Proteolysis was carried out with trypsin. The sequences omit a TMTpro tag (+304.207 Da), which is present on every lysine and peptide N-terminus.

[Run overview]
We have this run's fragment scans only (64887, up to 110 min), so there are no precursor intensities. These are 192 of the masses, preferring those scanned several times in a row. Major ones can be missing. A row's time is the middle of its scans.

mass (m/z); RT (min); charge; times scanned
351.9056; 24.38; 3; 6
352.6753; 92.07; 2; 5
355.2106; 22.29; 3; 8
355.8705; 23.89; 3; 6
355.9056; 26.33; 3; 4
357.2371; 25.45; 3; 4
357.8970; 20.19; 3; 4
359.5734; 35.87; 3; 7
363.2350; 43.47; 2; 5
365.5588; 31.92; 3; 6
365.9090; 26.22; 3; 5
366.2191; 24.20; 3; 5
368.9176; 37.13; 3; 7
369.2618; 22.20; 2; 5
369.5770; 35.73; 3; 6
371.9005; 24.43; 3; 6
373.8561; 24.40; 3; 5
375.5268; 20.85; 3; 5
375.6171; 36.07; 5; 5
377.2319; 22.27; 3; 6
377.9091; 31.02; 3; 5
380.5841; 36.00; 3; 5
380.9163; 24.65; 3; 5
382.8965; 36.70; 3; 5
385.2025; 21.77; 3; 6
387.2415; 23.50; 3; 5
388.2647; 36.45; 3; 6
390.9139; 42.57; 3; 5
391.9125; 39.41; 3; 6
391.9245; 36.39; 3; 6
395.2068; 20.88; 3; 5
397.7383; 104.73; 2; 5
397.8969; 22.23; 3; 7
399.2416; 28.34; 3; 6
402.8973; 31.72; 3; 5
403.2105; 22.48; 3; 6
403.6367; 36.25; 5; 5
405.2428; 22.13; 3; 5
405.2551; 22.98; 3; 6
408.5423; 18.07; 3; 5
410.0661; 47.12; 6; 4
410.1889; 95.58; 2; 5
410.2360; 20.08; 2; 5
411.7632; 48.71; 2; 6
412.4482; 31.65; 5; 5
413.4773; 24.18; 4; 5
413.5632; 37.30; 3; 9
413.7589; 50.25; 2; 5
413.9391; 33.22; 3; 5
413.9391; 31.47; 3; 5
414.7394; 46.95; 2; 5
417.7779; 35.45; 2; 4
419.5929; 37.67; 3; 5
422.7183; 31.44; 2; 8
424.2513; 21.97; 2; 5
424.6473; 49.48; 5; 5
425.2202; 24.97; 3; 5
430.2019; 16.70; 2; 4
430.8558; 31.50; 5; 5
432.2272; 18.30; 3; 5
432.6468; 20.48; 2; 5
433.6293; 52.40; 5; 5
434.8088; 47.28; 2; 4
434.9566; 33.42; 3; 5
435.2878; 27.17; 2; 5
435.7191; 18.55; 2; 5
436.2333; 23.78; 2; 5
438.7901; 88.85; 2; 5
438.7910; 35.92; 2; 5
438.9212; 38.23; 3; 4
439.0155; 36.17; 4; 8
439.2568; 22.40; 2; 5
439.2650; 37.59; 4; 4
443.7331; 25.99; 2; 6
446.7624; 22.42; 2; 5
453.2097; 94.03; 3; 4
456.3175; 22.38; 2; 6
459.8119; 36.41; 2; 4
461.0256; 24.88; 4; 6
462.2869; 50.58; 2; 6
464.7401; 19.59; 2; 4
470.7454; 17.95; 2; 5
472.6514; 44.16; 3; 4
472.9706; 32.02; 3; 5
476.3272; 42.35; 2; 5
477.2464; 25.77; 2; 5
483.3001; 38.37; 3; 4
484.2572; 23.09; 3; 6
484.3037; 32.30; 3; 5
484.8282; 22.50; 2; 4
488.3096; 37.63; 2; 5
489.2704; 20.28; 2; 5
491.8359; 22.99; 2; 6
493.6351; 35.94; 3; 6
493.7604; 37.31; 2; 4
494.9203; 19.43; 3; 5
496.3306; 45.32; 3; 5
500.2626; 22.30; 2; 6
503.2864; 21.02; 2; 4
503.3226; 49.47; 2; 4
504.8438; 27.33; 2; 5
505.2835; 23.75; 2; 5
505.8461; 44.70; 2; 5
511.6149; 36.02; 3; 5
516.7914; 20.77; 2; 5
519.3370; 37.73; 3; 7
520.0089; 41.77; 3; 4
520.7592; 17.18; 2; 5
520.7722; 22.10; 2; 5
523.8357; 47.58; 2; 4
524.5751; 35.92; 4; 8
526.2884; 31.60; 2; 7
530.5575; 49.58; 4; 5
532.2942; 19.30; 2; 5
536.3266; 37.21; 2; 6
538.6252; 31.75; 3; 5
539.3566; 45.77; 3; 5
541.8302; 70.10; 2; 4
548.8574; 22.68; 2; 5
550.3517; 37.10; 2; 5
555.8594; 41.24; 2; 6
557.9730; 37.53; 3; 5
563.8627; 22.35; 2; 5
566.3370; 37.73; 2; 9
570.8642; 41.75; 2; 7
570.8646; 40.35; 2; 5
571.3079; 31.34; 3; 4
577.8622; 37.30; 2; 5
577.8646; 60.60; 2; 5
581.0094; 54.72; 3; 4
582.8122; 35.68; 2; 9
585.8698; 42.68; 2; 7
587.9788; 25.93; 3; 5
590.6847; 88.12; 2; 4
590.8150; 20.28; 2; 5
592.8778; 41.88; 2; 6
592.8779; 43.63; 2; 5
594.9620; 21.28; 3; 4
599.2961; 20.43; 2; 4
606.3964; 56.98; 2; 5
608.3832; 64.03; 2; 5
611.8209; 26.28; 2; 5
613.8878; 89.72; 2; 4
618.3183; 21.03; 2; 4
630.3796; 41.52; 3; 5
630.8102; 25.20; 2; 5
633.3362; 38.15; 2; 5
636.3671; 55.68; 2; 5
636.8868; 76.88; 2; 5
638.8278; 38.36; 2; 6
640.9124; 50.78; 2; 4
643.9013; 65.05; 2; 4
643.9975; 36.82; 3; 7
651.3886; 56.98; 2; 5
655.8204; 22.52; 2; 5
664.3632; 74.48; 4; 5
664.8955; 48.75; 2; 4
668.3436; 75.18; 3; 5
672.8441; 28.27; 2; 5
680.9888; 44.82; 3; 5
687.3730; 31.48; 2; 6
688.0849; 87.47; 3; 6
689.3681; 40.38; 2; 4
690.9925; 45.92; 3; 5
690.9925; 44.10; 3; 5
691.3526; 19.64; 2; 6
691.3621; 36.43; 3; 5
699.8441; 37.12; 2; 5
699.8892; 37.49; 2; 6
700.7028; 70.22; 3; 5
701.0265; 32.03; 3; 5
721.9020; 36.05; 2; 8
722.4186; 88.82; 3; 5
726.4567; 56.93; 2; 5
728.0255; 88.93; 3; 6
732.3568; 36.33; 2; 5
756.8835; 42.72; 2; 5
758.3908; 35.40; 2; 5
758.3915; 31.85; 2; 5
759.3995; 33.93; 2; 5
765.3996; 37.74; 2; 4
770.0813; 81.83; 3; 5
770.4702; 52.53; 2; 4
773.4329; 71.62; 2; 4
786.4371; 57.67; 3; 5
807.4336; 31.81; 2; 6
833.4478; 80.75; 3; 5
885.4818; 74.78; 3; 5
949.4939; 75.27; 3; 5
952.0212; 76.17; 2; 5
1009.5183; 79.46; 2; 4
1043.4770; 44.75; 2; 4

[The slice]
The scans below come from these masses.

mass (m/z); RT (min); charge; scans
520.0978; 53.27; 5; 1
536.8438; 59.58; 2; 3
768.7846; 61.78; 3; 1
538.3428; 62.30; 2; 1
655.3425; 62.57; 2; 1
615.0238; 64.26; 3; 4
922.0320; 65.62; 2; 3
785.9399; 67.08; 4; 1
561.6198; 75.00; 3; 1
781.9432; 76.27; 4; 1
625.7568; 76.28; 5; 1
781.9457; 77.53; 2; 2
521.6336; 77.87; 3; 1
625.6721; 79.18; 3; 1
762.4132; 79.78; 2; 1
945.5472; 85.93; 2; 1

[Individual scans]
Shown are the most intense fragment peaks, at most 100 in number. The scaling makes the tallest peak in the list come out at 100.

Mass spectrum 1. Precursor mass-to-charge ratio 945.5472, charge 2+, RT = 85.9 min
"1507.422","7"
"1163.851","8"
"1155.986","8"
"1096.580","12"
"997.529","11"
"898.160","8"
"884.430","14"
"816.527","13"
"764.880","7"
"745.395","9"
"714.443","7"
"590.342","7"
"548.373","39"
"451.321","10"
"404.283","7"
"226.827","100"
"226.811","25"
Suggested sequence: FDTTDLVFVPK (confidence 99%)
Peak identities: 451.321 y1; 548.373 y2; 884.430 b5; 997.529 b6; 1096.580 b7

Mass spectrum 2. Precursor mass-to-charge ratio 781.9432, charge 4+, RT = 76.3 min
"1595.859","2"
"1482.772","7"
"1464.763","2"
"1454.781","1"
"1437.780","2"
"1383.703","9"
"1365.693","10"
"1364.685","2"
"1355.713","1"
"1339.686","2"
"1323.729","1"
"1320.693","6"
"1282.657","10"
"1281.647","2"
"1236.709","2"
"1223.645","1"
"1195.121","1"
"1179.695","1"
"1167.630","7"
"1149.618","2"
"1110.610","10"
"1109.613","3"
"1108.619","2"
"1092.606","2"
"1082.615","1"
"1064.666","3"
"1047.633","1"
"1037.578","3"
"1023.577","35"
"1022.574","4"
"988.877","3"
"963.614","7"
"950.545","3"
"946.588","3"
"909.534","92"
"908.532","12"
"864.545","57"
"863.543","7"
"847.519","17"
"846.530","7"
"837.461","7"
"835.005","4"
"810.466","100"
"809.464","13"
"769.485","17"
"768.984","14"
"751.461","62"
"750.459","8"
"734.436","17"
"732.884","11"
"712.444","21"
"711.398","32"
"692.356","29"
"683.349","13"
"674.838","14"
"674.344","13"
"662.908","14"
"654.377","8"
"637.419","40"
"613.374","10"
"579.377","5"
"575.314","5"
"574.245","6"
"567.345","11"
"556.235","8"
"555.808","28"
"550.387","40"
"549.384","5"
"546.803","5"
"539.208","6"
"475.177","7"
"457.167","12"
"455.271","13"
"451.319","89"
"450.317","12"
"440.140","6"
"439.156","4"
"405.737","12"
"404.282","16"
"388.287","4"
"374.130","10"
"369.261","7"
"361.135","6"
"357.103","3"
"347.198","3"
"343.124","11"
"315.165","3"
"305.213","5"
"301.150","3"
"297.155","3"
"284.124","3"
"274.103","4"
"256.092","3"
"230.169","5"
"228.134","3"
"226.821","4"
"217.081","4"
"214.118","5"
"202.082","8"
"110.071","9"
Suggested sequence: KPYEVVVLMHPDASLEEQK (confidence 99%)
Peak identities: 110.071 immonium H; 305.213 tag ion; 369.261 b1++; 451.319 y1; 579.377 y2; 613.374 b5++; 662.908 b6++; 712.444 b7++; 768.984 b8++; 769.485 b8++ isotope; 837.461 y4; 950.545 y5; 1037.578 y6; 1108.619 y7; 1109.613 y7 isotope; 1223.645 y8; 1320.693 y9
Probably mixed in: VYSGVVNSGDTVLNSVK (3+, m/z 782.78): 550.387 y2; 567.345 b2; 637.419 y3; 654.377 b3; 711.398 b4; 751.461 y4; 810.466 b5; 864.545 y5; 909.534 b6; 963.614 y6; 1023.577 b7; 1064.666 y7; 1110.610 b8; 1167.630 b9; 1179.695 y8; 1236.709 y9; 1282.657 b10; 1383.703 b11; 1437.780 y11; 1482.772 b12; 1595.859 b13

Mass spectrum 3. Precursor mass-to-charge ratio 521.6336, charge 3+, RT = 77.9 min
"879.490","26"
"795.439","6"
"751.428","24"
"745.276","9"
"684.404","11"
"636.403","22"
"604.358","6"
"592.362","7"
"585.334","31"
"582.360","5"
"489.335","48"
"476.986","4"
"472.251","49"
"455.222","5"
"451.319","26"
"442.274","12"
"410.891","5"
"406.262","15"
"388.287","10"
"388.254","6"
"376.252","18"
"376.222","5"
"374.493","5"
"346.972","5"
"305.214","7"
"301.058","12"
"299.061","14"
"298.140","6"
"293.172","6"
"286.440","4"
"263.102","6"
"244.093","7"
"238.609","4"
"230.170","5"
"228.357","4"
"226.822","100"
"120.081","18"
Suggested sequence: ALFDQVLPAER (confidence 99%)
Peak identities: 120.081 immonium F; 244.093 int DQ; 263.102 int FD; 293.172 y5++; 298.140 int PAE; 305.214 tag ion; 376.252 b1; 455.222 y4-NH3; 472.251 y4; 489.335 b2; 585.334 y5; 636.403 b3; 684.404 y6; 751.428 b4; 795.439 y7-NH3; 879.490 b5

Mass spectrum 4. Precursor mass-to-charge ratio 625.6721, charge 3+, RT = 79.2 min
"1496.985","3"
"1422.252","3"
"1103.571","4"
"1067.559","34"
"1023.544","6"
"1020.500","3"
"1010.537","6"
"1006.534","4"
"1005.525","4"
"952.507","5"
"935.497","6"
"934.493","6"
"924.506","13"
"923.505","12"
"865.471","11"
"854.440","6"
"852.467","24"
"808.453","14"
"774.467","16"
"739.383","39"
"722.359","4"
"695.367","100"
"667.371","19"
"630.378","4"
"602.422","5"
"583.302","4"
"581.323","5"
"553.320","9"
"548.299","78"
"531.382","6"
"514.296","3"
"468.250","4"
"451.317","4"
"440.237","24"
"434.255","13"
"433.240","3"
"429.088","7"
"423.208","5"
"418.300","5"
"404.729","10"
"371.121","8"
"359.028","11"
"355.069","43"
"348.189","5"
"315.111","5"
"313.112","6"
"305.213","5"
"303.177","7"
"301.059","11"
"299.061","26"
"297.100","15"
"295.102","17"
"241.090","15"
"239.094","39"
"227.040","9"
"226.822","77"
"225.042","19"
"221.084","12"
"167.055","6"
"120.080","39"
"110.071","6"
Suggested sequence: ENFLGSALDAIHQR (confidence 99%)
Peak identities: 110.071 immonium H; 120.080 immonium F; 303.177 y2; 305.213 tag ion; 423.208 y3-NH3; 434.255 b1; 440.237 y3; 548.299 b2; 553.320 y4; 667.371 a3; 695.367 b3; 722.359 y6-NH3; 739.383 y6; 808.453 b4; 852.467 y7; 865.471 b5; 923.505 y8; 924.506 a6; 934.493 b6-H2O; 935.497 b6-H2O isotope; 952.507 b6; 1005.525 b7-H2O; 1006.534 b7-H2O isotope; 1010.537 y9; 1023.544 b7; 1067.559 y10

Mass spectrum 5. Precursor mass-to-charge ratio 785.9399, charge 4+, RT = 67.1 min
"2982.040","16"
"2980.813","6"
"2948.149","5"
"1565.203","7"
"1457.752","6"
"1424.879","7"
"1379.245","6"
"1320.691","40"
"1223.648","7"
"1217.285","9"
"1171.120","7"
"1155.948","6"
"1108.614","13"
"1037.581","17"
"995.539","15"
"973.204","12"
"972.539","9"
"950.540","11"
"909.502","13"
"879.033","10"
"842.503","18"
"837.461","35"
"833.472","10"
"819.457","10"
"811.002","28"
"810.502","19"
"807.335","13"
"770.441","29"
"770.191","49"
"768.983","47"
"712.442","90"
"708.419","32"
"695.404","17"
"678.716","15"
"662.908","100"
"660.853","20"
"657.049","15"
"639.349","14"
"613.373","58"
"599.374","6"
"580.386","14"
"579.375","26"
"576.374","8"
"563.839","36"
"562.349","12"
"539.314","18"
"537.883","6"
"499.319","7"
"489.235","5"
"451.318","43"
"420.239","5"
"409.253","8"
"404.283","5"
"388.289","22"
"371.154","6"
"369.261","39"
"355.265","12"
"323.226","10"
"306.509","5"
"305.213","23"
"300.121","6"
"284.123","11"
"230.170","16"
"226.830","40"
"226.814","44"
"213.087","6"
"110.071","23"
Against scan 2, this peptide measures about 15.99 Da heavier. Shared peaks include scan 2's y1, y2, y4, y5, y6, y7, y8 and y9.
Suggested sequence: KPYEVVVLM[Oxidation]HPDASLEEQK (confidence 99%)
Peak identities: 110.071 immonium H; 213.087 int PD; 284.123 int PDA; 305.213 tag ion; 369.261 b1++; 371.154 int PDAS; 451.318 y1; 489.235 int PYEV; 499.319 b3++; 562.349 y2-NH3; 563.839 b4++; 579.375 y2; 613.373 b5++; 660.853 y9++; 662.908 b6++; 708.419 y3; 712.442 b7++; 768.983 b8++; 819.457 y4-H2O; 837.461 y4; 842.503 b9++; 950.540 y5; 1037.581 y6; 1108.614 y7; 1223.648 y8; 1320.691 y9; 1457.752 y10

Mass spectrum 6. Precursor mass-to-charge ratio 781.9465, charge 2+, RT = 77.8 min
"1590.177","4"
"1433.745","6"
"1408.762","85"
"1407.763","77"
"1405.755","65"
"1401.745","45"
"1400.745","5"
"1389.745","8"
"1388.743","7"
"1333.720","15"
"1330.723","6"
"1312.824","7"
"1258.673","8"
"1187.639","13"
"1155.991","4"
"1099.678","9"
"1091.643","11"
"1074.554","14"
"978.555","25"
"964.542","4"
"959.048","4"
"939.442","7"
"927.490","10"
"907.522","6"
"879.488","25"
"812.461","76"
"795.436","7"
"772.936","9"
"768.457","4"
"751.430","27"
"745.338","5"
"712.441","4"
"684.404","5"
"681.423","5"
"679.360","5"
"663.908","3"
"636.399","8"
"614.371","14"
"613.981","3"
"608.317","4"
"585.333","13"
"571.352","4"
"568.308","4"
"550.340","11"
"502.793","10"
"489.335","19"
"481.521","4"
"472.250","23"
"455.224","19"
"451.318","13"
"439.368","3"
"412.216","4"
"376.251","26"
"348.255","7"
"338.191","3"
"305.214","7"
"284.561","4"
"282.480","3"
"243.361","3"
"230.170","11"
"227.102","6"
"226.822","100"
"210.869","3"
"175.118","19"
Same neutral mass as scan 3, in a different charge state and at about the same time. Shared peaks include scan 3's b1, b2, b3, b4, b5, y4, y5 and y6.
Suggested sequence: ALFDQVLPAER (confidence 99%)
Peak identities: 175.118 y1; 305.214 tag ion; 348.255 a1; 376.251 b1; 455.224 y4-NH3; 472.250 y4; 489.335 b2; 568.308 y5-NH3; 585.333 y5; 636.399 b3; 684.404 y6; 751.430 b4; 772.936 parent-H2O++; 795.436 y7-NH3; 812.461 y7; 879.488 b5; 927.490 y8; 978.555 b6; 1074.554 y9; 1091.643 b7; 1187.639 y10

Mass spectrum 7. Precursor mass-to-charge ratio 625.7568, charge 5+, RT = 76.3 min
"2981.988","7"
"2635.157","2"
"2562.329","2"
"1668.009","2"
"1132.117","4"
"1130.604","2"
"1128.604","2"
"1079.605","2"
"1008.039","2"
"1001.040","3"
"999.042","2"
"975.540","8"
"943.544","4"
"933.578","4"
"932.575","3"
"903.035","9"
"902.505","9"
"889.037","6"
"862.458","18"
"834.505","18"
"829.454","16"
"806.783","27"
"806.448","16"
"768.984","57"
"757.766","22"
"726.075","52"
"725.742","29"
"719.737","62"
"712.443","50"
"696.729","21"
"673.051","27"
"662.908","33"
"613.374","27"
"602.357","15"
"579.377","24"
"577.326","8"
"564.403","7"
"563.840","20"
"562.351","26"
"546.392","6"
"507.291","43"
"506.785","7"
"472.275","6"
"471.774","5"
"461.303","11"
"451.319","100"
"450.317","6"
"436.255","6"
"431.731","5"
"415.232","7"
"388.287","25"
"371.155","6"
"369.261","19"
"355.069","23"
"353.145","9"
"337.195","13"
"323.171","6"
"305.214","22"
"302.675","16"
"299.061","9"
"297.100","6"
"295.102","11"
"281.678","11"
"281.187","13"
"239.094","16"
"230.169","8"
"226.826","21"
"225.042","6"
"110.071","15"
The same neutral mass as scan 2, at another charge and at about the same time. Shared peaks include scan 2's b1++, b5++, b6++, b7++, b8++, y1 and y2.
Suggested sequence: KPYEVVVLMHPDASLEEQK (confidence 99%)
Peak identities: 110.071 immonium H; 281.678 y2-NH3++; 305.214 tag ion; 369.261 b1++; 371.155 int PDAS; 451.319 y1; 562.351 y2-NH3; 563.840 b4++; 579.377 y2; 602.357 b10+++; 613.374 b5++; 662.908 b6++; 673.051 b12+++; 696.729 b13+++; 712.443 b7++; 725.742 b14+++; 726.075 b14+++ isotope; 768.984 b8++; 806.448 b16+++; 806.783 b16+++ isotope; 834.505 b9++; 903.035 b10++; 1668.009 b9
Probably mixed in: GASGIDGLLSTAAGVQR (3+, m/z 626.35): 577.326 b4; 862.458 b7; 902.505 y9; 975.540 b8

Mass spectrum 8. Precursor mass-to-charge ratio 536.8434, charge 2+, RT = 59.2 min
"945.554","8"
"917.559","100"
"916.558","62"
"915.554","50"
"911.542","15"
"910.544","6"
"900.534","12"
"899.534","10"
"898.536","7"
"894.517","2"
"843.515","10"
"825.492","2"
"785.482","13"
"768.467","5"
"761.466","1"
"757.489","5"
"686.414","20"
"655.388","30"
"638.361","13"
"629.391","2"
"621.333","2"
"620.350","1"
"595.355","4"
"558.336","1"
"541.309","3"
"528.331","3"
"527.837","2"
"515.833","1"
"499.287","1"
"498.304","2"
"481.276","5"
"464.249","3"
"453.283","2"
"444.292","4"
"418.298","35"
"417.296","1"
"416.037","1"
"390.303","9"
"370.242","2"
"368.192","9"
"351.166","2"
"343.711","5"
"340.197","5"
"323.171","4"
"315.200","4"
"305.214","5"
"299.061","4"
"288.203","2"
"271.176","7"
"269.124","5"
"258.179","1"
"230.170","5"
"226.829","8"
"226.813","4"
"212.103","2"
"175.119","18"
Suggested sequence: LPNGVLR (confidence 99%)
Peak identities: 175.119 y1; 269.124 int PNG; 271.176 y2-NH3; 288.203 y2; 305.214 tag ion; 368.192 int PNGV; 370.242 y3-NH3; 390.303 a1; 418.298 b1; 444.292 y4; 481.276 int PNGVL; 527.837 parent-H2O++; 528.331 parent-NH3++; 541.309 y5-NH3; 558.336 y5; 629.391 b3; 638.361 y6-NH3; 655.388 y6; 686.414 b4; 757.489 a5; 785.482 b5

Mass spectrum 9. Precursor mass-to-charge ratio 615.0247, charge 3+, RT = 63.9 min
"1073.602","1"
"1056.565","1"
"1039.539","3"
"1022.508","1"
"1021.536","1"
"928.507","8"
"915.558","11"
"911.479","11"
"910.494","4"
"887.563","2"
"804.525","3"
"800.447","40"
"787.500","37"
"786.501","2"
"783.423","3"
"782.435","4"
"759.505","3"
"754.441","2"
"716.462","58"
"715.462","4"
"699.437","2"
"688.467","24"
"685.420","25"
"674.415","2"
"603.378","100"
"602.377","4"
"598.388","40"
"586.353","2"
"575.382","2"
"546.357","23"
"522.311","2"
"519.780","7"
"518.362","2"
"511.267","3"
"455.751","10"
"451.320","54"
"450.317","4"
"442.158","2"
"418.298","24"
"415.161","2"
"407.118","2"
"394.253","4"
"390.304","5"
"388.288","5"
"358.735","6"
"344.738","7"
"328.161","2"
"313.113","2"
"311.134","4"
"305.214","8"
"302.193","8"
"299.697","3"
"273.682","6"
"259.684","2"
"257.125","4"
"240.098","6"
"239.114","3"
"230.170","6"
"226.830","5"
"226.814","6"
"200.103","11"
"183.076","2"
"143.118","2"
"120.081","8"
Suggested sequence: LQGIAQQN[Deamidated]SFK (confidence 99%)
Peak identities: 120.081 immonium F; 200.103 int AQ; 257.125 int QQ; 299.697 y2++; 305.214 tag ion; 328.161 int AQQ; 390.304 a1; 418.298 b1; 451.320 y1; 455.751 y5-H2O++; 518.362 a2; 519.780 y6-H2O++; 546.357 b2; 575.382 a3; 586.353 b3-NH3; 598.388 y2; 603.378 b3; 685.420 y3; 688.467 a4; 699.437 b4-NH3; 716.462 b4; 759.505 a5; 782.435 y4-H2O; 783.423 y4-NH3; 787.500 b5; 800.447 y4; 887.563 a6; 910.494 y5-H2O; 911.479 y5-NH3; 915.558 b6; 928.507 y5; 1039.539 y6-NH3; 1056.565 y6

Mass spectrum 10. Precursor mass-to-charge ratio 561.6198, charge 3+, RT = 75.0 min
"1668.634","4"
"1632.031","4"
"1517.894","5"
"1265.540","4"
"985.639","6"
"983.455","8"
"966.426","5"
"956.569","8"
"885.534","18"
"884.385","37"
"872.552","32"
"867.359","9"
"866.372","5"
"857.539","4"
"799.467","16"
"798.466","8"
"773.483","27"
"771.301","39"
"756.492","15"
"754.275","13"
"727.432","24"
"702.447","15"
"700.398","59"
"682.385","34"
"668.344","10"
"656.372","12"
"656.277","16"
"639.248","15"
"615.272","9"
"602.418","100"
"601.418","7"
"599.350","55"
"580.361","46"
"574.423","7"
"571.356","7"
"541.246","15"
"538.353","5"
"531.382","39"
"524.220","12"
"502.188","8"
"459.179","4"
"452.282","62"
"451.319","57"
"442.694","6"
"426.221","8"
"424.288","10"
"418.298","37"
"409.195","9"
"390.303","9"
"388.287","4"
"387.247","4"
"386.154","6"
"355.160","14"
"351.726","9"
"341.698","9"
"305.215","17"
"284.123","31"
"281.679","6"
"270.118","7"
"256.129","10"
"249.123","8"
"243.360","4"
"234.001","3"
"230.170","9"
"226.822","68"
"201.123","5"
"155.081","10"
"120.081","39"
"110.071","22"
Suggested sequence: FFTVLDDDRHN (confidence 99%)
Peak identities: 110.071 immonium H; 120.081 immonium F; 201.123 int TV; 249.123 int FT; 270.118 y2; 305.215 tag ion; 386.154 y6++; 409.195 y3-NH3; 424.288 a1; 426.221 y3; 442.694 y7++; 452.282 b1; 502.188 int DDDR; 524.220 y4-NH3; 541.246 y4; 571.356 a2; 599.350 b2; 639.248 y5-NH3; 656.277 y5; 682.385 b3-H2O; 700.398 b3; 754.275 y6-NH3; 771.301 y6; 799.467 b4; 866.372 y7-H2O; 867.359 y7-NH3; 884.385 y7; 966.426 y8-NH3; 983.455 y8

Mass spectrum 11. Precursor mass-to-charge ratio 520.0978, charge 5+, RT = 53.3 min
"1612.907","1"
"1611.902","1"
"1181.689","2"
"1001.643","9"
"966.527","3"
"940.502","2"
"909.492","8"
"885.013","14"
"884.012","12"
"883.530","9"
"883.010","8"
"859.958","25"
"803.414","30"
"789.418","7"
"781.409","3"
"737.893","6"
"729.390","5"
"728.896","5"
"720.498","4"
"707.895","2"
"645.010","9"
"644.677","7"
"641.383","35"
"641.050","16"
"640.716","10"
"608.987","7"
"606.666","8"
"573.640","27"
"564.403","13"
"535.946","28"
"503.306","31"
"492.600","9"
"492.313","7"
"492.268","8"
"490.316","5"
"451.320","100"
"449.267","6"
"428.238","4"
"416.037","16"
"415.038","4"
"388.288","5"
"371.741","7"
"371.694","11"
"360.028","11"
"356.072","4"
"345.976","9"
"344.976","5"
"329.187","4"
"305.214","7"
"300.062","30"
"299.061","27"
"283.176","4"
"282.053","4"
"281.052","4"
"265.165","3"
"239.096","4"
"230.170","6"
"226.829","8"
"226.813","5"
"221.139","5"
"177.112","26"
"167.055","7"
Suggested sequence: NEHGLHARPGTMLVNTIK (confidence 99%)
Peak identities: 305.214 tag ion; 371.694 b4++; 428.238 b5++; 451.320 y1; 492.268 b11+++; 492.600 b11+++ isotope; 535.946 b12+++; 564.403 y2; 573.640 b13+++; 606.666 b14+++; 644.677 b15+++; 645.010 b15+++ isotope; 728.896 b11-H2O++; 729.390 b11-NH3++; 737.893 b11++; 803.414 b12++; 859.958 b13++; 909.492 b14++

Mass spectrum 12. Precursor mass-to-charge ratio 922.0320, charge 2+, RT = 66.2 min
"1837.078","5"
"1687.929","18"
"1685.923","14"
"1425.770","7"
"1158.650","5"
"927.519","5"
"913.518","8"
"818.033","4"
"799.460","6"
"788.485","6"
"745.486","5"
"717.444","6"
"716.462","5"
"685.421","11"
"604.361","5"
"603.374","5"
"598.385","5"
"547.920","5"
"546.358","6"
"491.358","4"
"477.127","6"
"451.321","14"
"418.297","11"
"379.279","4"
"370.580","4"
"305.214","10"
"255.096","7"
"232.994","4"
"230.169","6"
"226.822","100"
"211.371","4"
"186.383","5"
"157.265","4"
Suggested sequence: LQ[Deamidated]GIAQQNSFK (confidence 40%) or LQGIAQ[Deamidated]QNSFK (confidence 20%)
Localization is not certain.
Peak identities, assuming the first: 305.214 tag ion; 418.297 b1; 451.321 y1; 598.385 y2; 604.361 b3; 685.421 y3; 717.444 b4; 788.485 b5; 799.460 y4; 913.518 parent-NH3++; 927.519 y5; 1158.650 b8; 1425.770 y10

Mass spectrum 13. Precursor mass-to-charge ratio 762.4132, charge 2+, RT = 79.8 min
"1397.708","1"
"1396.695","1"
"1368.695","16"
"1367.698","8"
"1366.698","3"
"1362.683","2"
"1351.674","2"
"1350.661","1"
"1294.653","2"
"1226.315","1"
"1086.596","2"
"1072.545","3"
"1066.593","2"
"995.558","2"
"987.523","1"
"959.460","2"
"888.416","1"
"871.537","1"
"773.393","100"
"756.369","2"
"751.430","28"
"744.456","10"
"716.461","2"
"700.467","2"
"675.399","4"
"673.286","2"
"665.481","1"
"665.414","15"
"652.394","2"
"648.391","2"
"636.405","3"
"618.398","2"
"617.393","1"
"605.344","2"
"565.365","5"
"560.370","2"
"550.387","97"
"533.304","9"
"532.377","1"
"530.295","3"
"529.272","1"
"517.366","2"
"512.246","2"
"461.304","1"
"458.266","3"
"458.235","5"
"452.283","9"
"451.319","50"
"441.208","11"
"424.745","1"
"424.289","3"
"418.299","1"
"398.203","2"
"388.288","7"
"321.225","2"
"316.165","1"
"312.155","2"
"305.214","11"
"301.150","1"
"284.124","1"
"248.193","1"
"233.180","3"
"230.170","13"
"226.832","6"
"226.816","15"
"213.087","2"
Suggested sequence: FIADPFAPGER (confidence 99%)
Peak identities: 284.124 int ADP; 305.214 tag ion; 316.165 int PFA; 424.289 a1; 441.208 y4-NH3; 452.283 b1; 458.235 y4; 512.246 y5-NH3; 529.272 y5; 565.365 b2; 618.398 b3-H2O; 636.405 b3; 751.430 b4; 756.369 y7-NH3; 773.393 y7; 888.416 y8; 959.460 y9; 995.558 b6; 1066.593 b7; 1072.545 y10

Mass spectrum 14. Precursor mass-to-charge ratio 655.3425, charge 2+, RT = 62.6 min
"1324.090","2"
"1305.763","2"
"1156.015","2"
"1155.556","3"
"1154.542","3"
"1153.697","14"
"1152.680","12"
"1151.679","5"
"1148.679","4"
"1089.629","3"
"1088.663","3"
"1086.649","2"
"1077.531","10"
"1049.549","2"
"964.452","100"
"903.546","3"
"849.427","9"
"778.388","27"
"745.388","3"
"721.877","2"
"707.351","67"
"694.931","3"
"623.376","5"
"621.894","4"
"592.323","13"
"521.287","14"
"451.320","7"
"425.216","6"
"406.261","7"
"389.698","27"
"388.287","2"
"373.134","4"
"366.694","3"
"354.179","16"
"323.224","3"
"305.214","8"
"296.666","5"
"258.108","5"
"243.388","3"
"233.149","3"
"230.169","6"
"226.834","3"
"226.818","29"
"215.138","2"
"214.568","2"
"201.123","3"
Suggested sequence: TDADAADLIT (confidence 99%)
Peak identities: 215.138 y2-H2O; 233.149 y2; 258.108 int ADA; 305.214 tag ion; 373.134 int DADA; 406.261 b1; 521.287 b2; 592.323 b3; 707.351 b4; 778.388 b5; 849.427 b6; 964.452 b7; 1077.531 b8

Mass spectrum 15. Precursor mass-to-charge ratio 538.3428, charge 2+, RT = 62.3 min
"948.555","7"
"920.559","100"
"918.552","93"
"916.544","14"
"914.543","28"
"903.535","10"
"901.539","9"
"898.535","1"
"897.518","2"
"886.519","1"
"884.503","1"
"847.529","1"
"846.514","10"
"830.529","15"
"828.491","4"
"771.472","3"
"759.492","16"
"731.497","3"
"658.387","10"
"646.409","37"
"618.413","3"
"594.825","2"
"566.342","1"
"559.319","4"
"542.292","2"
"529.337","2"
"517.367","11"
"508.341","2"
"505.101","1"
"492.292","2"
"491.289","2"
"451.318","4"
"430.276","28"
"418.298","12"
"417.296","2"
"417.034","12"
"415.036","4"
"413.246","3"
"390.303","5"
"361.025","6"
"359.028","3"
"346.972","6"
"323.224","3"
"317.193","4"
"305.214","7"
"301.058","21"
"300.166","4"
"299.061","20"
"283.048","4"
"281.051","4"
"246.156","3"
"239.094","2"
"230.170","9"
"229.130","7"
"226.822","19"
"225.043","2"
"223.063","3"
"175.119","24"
Suggested sequence: LVELAAR (confidence 99%)
Peak identities: 175.119 y1; 229.130 y2-NH3; 246.156 y2; 300.166 y3-NH3; 305.214 tag ion; 317.193 y3; 390.303 a1; 413.246 y4-NH3; 418.298 b1; 430.276 y4; 517.367 b2; 529.337 parent-H2O++; 542.292 y5-NH3; 559.319 y5; 618.413 a3; 646.409 b3; 658.387 y6; 731.497 a4; 759.492 b4; 830.529 b5

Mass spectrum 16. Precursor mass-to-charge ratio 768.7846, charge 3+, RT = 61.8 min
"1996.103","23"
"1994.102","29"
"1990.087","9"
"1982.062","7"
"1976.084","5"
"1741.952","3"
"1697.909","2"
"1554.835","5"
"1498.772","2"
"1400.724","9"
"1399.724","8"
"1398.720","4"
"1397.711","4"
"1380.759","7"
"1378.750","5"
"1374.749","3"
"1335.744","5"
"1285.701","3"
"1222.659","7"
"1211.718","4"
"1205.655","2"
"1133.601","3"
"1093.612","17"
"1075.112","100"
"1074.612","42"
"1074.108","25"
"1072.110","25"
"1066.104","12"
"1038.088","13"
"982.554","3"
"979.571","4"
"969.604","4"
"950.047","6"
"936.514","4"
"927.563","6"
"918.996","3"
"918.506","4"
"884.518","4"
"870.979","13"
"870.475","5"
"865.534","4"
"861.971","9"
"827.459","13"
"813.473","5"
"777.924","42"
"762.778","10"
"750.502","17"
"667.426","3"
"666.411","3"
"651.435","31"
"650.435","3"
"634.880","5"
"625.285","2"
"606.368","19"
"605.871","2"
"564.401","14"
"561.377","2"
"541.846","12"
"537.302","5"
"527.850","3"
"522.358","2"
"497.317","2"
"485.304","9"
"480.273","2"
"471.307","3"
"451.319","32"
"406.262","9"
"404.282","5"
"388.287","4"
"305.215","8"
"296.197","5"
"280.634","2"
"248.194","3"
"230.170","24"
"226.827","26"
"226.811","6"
Suggested sequence: TMKLEGGNDVSLK (confidence 99%)
Peak identities: 305.215 tag ion; 406.262 b1; 451.319 y1; 485.304 b3++; 537.302 b2; 541.846 b4++; 564.401 y2; 606.368 b5++; 634.880 b6++; 651.435 y3; 750.502 y4; 762.778 parent-H2O+++; 777.924 b9++; 827.459 b10++; 861.971 b11-H2O++; 865.534 y5; 870.979 b11++; 884.518 y11++; 918.506 b12-H2O++; 918.996 b12-NH3++; 950.047 y12++; 969.604 b3; 979.571 y6; 1093.612 y8; 1211.718 b5; 1222.659 y9; 1335.744 y10; 1554.835 b9

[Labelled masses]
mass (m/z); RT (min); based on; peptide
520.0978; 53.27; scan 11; NEHGLHARPGTMLVNTIK
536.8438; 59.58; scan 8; LPNGVLR
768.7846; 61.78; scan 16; TMKLEGGNDVSLK
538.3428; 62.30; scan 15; LVELAAR
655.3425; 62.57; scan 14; TDADAADLIT
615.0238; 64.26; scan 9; LQGIAQQN[Deamidated]SFK
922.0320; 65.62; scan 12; LQ[Deamidated]GIAQQNSFK (only a guess)
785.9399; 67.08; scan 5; KPYEVVVLM[Oxidation]HPDASLEEQK
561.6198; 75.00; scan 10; FFTVLDDDRHN
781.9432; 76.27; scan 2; KPYEVVVLMHPDASLEEQK
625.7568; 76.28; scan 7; KPYEVVVLMHPDASLEEQK
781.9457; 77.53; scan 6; ALFDQVLPAER
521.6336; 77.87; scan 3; ALFDQVLPAER
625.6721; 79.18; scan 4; ENFLGSALDAIHQR
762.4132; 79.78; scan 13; FIADPFAPGER
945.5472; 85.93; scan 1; FDTTDLVFVPK